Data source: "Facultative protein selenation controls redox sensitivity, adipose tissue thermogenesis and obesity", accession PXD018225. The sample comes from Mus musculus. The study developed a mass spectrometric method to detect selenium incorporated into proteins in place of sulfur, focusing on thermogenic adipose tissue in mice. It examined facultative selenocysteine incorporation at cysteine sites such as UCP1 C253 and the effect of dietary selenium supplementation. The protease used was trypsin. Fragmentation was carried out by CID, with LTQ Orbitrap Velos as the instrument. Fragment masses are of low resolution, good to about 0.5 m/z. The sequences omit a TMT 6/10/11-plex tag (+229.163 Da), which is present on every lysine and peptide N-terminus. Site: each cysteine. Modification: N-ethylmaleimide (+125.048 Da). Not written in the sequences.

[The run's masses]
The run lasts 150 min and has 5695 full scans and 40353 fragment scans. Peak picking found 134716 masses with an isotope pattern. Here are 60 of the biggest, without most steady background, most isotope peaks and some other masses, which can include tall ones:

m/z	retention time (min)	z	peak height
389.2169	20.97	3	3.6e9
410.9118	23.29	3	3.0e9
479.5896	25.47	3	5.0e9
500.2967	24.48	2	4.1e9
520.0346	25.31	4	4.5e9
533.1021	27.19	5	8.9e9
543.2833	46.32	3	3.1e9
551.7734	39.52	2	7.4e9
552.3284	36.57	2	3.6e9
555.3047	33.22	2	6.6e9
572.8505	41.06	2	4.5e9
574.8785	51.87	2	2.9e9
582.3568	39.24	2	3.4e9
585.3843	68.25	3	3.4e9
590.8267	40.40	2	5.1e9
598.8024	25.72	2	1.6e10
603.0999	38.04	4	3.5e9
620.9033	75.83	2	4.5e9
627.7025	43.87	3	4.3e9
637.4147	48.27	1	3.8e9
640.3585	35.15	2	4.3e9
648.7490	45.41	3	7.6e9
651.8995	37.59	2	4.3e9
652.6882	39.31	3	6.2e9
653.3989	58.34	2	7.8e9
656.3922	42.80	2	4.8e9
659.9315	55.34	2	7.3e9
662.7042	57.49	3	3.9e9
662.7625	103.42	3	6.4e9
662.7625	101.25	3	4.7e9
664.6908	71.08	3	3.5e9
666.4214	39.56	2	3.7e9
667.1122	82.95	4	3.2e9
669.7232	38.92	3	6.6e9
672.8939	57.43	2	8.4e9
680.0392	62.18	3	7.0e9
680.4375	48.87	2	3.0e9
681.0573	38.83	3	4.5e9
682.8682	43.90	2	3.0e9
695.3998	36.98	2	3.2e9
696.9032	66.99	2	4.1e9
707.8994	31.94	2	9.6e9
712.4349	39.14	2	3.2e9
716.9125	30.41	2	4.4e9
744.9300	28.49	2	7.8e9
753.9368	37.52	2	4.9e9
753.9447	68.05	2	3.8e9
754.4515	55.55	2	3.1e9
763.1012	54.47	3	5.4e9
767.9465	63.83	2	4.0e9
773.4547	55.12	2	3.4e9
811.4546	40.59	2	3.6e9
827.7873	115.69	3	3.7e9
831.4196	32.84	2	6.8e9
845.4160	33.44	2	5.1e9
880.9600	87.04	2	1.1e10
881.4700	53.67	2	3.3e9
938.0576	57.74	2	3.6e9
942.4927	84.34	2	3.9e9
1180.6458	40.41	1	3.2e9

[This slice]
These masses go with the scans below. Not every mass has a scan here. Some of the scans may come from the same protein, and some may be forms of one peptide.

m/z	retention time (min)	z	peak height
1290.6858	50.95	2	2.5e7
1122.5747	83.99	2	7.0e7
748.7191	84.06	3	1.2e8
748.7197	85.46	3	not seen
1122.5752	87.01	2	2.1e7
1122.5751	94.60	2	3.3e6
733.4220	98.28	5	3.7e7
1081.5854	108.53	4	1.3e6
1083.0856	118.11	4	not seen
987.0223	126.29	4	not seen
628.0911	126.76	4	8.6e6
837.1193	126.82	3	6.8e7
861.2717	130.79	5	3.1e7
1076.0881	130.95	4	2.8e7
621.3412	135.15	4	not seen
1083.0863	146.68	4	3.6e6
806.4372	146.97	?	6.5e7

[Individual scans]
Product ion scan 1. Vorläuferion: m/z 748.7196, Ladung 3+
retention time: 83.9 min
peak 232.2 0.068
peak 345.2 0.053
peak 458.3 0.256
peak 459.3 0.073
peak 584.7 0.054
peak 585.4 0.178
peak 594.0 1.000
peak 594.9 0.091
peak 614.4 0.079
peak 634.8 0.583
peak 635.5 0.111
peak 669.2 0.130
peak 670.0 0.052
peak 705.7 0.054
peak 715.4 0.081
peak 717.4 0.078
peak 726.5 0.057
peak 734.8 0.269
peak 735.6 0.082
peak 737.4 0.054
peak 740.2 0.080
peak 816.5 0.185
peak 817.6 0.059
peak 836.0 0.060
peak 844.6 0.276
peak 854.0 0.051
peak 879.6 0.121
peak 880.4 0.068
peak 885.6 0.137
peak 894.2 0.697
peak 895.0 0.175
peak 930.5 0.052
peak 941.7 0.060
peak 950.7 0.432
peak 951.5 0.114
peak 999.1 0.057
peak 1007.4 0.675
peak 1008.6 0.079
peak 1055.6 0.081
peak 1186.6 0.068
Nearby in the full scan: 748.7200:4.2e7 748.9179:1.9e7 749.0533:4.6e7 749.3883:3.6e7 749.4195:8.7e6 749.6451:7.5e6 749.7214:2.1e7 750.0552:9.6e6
Best match: VVSAMVNCNDDQGVLLGR
Reliability: very likely
Other contenders: nothing close
Source protein: Protein-glutamine gamma-glutamyltransferase 2 (Tgm2, P21981)
Matched peaks: 232.2: y(2), 345.2: y(3), 458.3: y(4), 459.3: y(4) isotope, 614.4: y(6), 717.4: b(5), 816.5: b(6), 817.6: b(6) isotope, 844.6: b(13)²⁺, 894.2: b(14)²⁺, 930.5: b(7), 941.7: b(15)-H2O²⁺, 950.7: b(15)²⁺, 1007.4: b(16)²⁺

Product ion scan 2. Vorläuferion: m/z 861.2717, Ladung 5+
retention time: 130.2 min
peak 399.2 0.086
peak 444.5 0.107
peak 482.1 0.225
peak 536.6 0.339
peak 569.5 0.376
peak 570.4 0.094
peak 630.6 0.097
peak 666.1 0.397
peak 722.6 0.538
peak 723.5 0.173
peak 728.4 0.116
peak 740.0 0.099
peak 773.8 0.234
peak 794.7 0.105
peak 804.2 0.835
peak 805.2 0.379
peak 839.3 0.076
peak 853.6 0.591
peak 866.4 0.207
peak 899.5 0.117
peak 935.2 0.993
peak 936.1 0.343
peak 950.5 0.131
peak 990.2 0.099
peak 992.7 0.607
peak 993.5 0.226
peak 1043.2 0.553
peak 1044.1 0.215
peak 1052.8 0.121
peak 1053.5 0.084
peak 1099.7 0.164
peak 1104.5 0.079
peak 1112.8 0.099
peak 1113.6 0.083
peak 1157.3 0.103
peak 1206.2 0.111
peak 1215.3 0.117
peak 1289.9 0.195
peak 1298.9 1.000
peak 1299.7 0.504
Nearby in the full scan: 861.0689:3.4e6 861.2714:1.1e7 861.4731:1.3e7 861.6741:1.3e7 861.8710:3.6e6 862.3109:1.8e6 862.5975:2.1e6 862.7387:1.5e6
Best match: KGSITSVQAIYVPADDLTDPAPATTFAHLDATTVLSR as its M+1 isotope
Reliability: toss-up
Other contenders: nothing close
Source protein: ATP synthase F(1) complex catalytic subunit beta, mitochondrial (Atp5f1b, P56480), if the peptide is right
Matched peaks: 630.6: b(8)²⁺, 666.1: b(9)²⁺ or y(12)²⁺, 722.6: b(10)²⁺, 804.2: b(11)²⁺, 853.6: b(12)²⁺, 866.4: y(25)³⁺, 899.5: y(26)³⁺, 935.2: y(18)²⁺, 992.7: y(19)²⁺, 1043.2: y(20)²⁺, 1052.8: b(16)²⁺, 1099.7: y(21)²⁺, 1112.8: y(10), 1157.3: y(22)²⁺, 1298.9: y(25)²⁺

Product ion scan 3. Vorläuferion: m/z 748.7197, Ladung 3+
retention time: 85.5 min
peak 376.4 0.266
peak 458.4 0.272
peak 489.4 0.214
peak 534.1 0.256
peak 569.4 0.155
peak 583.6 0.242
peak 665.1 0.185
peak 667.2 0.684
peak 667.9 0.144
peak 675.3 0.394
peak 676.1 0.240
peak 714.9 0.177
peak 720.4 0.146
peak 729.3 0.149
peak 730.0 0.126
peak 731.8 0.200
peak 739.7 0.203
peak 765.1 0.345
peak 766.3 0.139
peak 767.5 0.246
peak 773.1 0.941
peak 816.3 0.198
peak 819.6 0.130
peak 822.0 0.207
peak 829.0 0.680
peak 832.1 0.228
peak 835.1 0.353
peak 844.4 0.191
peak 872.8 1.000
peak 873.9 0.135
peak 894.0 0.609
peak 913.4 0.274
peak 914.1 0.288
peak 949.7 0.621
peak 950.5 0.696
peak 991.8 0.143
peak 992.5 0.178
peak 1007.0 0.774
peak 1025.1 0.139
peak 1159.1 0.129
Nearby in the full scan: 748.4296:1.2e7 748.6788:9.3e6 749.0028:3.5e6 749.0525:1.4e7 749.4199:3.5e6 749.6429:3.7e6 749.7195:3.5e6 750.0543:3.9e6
Same precursor as scan 1, but 2 min later. Shared peaks include that scan's b(13)²⁺, b(14)²⁺, b(15)²⁺, b(16)²⁺ and y(4).
Best match: VVSAMVNCNDDQGVLLGR
Reliability: toss-up
Other contenders: nothing close
Source protein: Protein-glutamine gamma-glutamyltransferase 2 (Tgm2, P21981), if the peptide is right
Matched peaks: 458.4: y(4), 714.9: y(12)²⁺, 816.3: b(6) or b(12)²⁺, 844.4: b(13)²⁺, 894.0: b(14)²⁺, 950.5: b(15)²⁺, 1007.0: b(16)²⁺

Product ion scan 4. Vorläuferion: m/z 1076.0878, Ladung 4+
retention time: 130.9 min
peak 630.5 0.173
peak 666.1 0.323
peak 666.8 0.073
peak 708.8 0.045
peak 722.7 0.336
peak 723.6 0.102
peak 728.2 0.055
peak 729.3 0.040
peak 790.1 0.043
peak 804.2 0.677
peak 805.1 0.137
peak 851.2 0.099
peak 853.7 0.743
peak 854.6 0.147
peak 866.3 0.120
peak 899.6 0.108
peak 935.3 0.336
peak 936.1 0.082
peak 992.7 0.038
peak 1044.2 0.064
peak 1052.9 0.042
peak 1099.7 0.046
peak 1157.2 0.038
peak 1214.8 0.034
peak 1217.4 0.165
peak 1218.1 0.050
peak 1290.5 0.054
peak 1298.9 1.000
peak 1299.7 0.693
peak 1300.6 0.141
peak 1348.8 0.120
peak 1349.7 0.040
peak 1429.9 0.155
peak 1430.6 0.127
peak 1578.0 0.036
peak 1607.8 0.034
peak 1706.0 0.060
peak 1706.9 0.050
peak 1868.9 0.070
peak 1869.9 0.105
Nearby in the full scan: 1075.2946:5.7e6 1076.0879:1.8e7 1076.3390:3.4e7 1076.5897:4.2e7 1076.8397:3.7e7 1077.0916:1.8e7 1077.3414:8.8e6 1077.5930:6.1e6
Best match: KGSITSVQAIYVPADDLTDPAPATTFAHLDATTVLSR
Reliability: very likely
Other contenders: nothing close
Source protein: ATP synthase F(1) complex catalytic subunit beta, mitochondrial (Atp5f1b, P56480)
Matched peaks: 630.5: b(8)²⁺, 666.1: b(9)²⁺ or y(12)²⁺, 722.7: b(10)²⁺, 804.2: b(11)²⁺, 851.2: y(16)²⁺, 853.7: b(12)²⁺, 866.3: y(25)³⁺, 899.6: y(26)³⁺, 935.3: y(18)²⁺, 992.7: y(19)²⁺, 1052.9: b(16)²⁺, 1099.7: y(21)²⁺, 1157.2: y(22)²⁺, 1214.8: y(23)²⁺, 1217.4: b(19)²⁺, 1298.9: y(25)²⁺, 1429.9: y(27)²⁺, 1706.0: b(12), 1706.9: b(12) isotope, 1868.9: y(18)

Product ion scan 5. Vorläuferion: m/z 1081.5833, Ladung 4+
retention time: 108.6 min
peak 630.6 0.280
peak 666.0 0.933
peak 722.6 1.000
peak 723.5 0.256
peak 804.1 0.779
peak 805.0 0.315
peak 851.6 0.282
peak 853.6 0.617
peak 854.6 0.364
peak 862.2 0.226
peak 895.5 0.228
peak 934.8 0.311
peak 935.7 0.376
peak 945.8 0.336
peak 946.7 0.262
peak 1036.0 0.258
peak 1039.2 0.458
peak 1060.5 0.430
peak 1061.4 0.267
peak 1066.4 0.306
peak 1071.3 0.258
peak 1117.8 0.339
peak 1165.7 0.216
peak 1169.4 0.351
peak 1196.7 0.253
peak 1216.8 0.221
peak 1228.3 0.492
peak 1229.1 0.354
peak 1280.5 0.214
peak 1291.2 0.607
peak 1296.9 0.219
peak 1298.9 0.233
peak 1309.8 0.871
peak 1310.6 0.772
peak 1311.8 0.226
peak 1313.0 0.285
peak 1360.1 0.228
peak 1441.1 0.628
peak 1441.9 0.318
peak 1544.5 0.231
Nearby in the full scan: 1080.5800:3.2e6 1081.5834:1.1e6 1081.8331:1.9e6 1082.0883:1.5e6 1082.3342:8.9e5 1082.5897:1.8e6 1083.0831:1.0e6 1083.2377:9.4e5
Best match: KGSITSVQAIYVPADDLTDPAPATTFAHLDATTVLSR + a sodium ion in place of a proton (+21.982 Da) (site open)
Reliability: toss-up
Other contenders: nothing close
Source protein: ATP synthase F(1) complex catalytic subunit beta, mitochondrial (Atp5f1b, P56480), if the peptide is right
Matched peaks: 630.6: b(8)²⁺, 666.0: b(9)²⁺ or y(12)²⁺, 722.6: b(10)²⁺, 804.1: b(11)²⁺, 853.6: b(12)²⁺, 934.8: y(18)²⁺, 945.8: b(5), 1165.7: y(11)-H2O, 1216.8: b(31)³⁺ or y(23)-H2O²⁺, 1228.3: b(19)²⁺, 1309.8: y(25)²⁺, 1441.1: y(27)²⁺

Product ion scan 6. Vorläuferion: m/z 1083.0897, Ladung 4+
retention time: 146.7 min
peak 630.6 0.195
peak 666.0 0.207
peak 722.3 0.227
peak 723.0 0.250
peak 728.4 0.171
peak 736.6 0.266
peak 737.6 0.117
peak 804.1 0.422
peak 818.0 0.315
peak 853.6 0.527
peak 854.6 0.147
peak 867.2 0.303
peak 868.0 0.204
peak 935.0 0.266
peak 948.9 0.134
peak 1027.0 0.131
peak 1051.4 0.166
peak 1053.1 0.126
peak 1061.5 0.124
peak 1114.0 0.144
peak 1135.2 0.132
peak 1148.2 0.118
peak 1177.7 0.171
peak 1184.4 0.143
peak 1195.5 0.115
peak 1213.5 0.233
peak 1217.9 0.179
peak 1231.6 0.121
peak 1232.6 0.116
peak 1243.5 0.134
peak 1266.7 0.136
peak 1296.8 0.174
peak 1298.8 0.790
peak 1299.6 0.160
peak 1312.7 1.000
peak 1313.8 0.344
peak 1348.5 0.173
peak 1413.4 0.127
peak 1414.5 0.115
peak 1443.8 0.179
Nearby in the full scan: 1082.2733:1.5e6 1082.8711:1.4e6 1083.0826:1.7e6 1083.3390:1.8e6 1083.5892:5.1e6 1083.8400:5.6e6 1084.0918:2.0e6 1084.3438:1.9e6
Best match: not identified

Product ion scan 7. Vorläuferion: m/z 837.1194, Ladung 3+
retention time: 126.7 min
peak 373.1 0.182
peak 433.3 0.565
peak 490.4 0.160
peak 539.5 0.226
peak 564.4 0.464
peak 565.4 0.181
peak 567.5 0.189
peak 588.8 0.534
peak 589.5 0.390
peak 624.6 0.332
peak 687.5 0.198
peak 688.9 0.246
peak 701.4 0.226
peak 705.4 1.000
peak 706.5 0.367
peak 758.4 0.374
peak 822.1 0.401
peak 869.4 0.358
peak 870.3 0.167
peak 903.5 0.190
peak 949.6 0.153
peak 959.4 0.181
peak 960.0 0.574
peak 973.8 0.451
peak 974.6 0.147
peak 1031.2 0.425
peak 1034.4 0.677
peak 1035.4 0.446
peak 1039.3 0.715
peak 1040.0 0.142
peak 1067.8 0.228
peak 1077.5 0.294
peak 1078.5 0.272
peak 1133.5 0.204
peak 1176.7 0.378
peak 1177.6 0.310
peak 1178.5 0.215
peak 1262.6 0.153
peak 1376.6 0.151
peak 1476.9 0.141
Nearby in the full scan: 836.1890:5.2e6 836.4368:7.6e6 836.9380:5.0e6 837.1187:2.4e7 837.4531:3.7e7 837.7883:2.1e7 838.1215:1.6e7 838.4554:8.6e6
Best match: FLSQPFQVAEVFT(+27.99)GHMGK
Reliability: very likely
Other contenders: nothing close
Source protein: ATP synthase F(1) complex catalytic subunit beta, mitochondrial (Atp5f1b, P56480)
Matched peaks: 433.3: y(2), 490.4: b(2), 539.5: b(7)²⁺, 564.4: y(3), 565.4: y(3) isotope, 567.5: y(8)²⁺, 588.8: b(8)²⁺, 624.6: b(9)²⁺, 688.9: b(10)²⁺, 701.4: y(4), 705.4: b(4), 706.5: b(4) isotope, 758.4: y(5), 949.6: b(6), 973.8: b(15)²⁺, 1034.4: y(7), 1035.4: y(7) isotope, 1039.3: b(16)²⁺, 1067.8: b(17)²⁺, 1077.5: b(7), 1133.5: y(8), 1176.7: b(8), 1177.6: b(8) isotope, 1262.6: y(9), 1376.6: b(10)

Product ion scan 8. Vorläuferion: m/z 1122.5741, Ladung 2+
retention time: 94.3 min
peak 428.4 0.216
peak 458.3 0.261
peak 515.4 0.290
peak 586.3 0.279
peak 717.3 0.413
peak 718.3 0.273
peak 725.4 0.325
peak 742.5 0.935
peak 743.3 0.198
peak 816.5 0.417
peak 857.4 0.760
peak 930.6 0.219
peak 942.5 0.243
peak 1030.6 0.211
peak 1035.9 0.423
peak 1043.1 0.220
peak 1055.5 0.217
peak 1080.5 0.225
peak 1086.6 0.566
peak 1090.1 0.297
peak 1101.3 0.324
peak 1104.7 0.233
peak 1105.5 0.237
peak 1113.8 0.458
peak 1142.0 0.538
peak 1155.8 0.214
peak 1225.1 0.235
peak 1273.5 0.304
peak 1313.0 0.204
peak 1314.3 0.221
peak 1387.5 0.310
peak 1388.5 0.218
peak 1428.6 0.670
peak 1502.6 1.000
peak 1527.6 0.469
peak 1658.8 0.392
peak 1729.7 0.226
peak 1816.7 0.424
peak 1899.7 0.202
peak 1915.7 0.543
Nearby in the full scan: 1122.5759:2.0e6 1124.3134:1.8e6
Same neutral mass as scan 1, in a different charge state, but 10 min later. Recurring here: scan 1's b(5), b(6), b(7) and y(4).
Best match: VVSAMVNCNDDQGVLLGR
Reliability: near certain
Other contenders: nothing close
Source protein: Protein-glutamine gamma-glutamyltransferase 2 (Tgm2, P21981)
Matched peaks: 428.4: b(2), 458.3: y(4), 515.4: b(3), 586.3: b(4), 717.3: b(5), 725.4: y(7)-NH3, 742.5: y(7), 743.3: y(7) isotope, 816.5: b(6), 857.4: y(8), 930.6: b(7), 1086.6: y(10), 1113.8: parent-H2O²⁺, 1314.3: y(11), 1387.5: b(10), 1388.5: b(10) isotope, 1428.6: y(12), 1502.6: b(11), 1527.6: y(13), 1658.8: y(14), 1729.7: y(15), 1816.7: y(16), 1899.7: b(15), 1915.7: y(17)

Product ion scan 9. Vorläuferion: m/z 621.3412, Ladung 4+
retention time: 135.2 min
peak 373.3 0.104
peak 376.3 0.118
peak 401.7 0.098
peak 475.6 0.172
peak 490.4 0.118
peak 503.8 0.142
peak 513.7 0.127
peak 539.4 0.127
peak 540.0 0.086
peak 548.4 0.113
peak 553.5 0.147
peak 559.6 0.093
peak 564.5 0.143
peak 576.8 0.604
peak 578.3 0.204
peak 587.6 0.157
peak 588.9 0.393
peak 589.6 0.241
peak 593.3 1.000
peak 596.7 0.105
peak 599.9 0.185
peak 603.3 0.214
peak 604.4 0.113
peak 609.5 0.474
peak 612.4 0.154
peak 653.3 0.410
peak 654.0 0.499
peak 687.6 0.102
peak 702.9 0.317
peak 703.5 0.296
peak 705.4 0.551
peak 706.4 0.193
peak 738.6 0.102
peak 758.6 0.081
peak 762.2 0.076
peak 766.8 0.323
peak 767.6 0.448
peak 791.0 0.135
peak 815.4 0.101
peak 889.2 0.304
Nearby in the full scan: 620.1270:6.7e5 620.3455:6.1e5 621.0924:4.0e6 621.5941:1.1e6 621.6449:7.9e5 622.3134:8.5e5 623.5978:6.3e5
Best match: FLSQPFQVAEVFTGHMGK as its M+1 isotope
Reliability: very likely
Other contenders: nothing close
Source protein: ATP synthase F(1) complex catalytic subunit beta, mitochondrial (Atp5f1b, P56480)
Matched peaks: 376.3: y(1), 490.4: b(2), 503.8: y(7)²⁺, 553.5: y(8)²⁺, 564.5: y(3), 593.3: y(14)³⁺, 653.3: y(10)²⁺, 702.9: y(11)²⁺, 705.4: b(4), 706.4: b(4) isotope, 738.6: b(11)²⁺, 758.6: y(5), 766.8: y(12)²⁺, 889.2: y(14)²⁺

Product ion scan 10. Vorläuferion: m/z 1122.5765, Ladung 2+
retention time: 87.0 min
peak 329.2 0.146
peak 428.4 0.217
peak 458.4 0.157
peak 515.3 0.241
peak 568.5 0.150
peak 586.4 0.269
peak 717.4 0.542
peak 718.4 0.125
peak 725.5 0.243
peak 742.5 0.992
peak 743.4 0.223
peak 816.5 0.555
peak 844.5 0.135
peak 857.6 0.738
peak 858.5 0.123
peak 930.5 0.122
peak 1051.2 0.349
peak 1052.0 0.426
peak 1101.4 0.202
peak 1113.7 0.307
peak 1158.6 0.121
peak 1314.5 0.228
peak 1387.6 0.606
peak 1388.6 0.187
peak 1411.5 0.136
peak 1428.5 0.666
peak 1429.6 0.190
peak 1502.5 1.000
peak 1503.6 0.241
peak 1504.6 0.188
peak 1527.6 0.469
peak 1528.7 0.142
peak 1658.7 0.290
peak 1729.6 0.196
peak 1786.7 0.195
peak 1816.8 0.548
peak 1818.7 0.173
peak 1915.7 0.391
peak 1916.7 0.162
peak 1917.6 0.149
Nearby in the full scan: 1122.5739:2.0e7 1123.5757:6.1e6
Same neutral mass as scan 1, in a different charge state, but 3 min later. Recurring here: that scan's b(5), b(6), b(7) and y(4).
Best match: VVSAMVNCNDDQGVLLGR
Reliability: near certain
Other contenders: nothing close
Source protein: Protein-glutamine gamma-glutamyltransferase 2 (Tgm2, P21981)
Matched peaks: 329.2: b(1), 428.4: b(2), 458.4: y(4), 515.3: b(3), 586.4: b(4), 717.4: b(5), 718.4: b(5) isotope, 742.5: y(7), 743.4: y(7) isotope, 816.5: b(6), 857.6: y(8), 858.5: y(8) isotope, 930.5: b(7), 1113.7: parent-H2O²⁺, 1158.6: b(8), 1314.5: y(11), 1387.6: b(10), 1388.6: b(10) isotope, 1411.5: y(12)-NH3, 1428.5: y(12), 1429.6: y(12) isotope, 1502.5: b(11), 1503.6: b(11) isotope, 1527.6: y(13), 1528.7: y(13) isotope, 1658.7: y(14), 1729.6: y(15), 1786.7: b(14), 1816.8: y(16), 1915.7: y(17), 1916.7: y(17) isotope

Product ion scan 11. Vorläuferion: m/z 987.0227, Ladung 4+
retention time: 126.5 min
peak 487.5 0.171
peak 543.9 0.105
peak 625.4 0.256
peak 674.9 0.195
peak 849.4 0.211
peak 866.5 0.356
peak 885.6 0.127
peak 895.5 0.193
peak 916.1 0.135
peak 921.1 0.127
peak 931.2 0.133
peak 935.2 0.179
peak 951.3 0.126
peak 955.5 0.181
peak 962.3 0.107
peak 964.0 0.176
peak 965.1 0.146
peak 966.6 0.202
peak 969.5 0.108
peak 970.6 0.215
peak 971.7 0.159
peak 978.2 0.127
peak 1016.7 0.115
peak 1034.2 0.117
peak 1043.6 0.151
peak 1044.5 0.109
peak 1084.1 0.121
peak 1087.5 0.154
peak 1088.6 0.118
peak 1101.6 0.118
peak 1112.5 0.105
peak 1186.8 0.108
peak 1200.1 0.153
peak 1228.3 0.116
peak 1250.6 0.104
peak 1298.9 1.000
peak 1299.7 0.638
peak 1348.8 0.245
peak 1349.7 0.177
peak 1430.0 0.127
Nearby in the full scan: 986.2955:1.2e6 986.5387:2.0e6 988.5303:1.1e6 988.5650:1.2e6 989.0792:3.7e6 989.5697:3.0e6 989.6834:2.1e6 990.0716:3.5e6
Best match: GSITSVQAIYVPADDLTDPAPATTFAHLDATTVLSR as its M+1 isotope
Reliability: long shot
Other contenders: GSITSVQ(+0.98)AIYVPADDLTDPAPATTFAHLDATTVLSR (long shot)
Source protein: ATP synthase F(1) complex catalytic subunit beta, mitochondrial (Atp5f1b, P56480), if the peptide is right
Matched peaks under the best match: 487.5: b(8)²⁺ or b(3), 866.5: y(25)³⁺, 935.2: y(18)²⁺, 955.5: b(8)-H2O, 1034.2: y(20)-H2O²⁺, 1087.5: b(19)²⁺, 1112.5: y(10), 1250.6: y(24)²⁺, 1298.9: y(25)²⁺, 1348.8: b(11), 1349.7: b(11) isotope, 1430.0: y(27)²⁺

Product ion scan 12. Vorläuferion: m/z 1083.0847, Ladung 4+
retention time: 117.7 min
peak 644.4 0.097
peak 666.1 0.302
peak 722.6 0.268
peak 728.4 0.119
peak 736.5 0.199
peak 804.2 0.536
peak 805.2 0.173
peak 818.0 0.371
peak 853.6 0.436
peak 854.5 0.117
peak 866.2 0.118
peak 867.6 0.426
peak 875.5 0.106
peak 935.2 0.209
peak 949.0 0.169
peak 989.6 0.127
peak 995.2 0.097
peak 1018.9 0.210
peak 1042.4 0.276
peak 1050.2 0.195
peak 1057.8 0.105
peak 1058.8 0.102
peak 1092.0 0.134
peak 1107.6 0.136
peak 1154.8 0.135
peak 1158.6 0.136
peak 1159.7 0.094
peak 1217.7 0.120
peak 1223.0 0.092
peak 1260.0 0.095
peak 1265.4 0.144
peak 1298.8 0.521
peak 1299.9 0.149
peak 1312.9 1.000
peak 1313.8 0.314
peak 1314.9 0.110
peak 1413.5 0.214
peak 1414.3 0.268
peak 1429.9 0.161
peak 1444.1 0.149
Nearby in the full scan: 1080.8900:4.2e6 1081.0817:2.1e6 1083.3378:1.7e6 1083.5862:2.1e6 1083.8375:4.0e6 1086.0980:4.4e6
Best match: unidentified

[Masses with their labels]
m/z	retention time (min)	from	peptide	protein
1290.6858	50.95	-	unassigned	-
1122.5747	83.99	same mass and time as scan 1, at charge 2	VVSAMVNCNDDQGVLLGR	Tgm2
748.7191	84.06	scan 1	VVSAMVNCNDDQGVLLGR	Tgm2
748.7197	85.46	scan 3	VVSAMVNCNDDQGVLLGR (uncertain)	Tgm2, if the peptide is right
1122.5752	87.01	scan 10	VVSAMVNCNDDQGVLLGR	Tgm2
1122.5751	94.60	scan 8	VVSAMVNCNDDQGVLLGR	Tgm2
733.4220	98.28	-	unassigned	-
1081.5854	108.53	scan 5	KGSITSVQAIYVPADDLTDPAPATTFAHLDATTVLSR and a sodium ion in place of a proton (+21.982 Da), position not fixed by the fragments (only a guess)	Atp5f1b, if the peptide is right
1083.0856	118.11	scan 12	unassigned	-
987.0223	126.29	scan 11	GSITSVQAIYVPADDLTDPAPATTFAHLDATTVLSR as its M+1 isotope (only a guess)	Atp5f1b, if the peptide is right
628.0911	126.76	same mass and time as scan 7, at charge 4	FLSQPFQVAEVFT(+27.99)GHMGK	Atp5f1b
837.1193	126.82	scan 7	FLSQPFQVAEVFT(+27.99)GHMGK	Atp5f1b
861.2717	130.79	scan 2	KGSITSVQAIYVPADDLTDPAPATTFAHLDATTVLSR as its M+1 isotope (only a guess)	Atp5f1b, if the peptide is right
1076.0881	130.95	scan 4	KGSITSVQAIYVPADDLTDPAPATTFAHLDATTVLSR	Atp5f1b
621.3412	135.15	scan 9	FLSQPFQVAEVFTGHMGK as its M+1 isotope	Atp5f1b
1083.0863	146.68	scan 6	unassigned	-
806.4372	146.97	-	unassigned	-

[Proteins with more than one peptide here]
- Scans 4, 7 and 9: 2 peptides of ATP synthase F(1) complex catalytic subunit beta, mitochondrial (Atp5f1b, P56480). These scans cover residues 351-387 and 463-480 of its 529 residues. Scans 2, 5 and 11 may belong here too.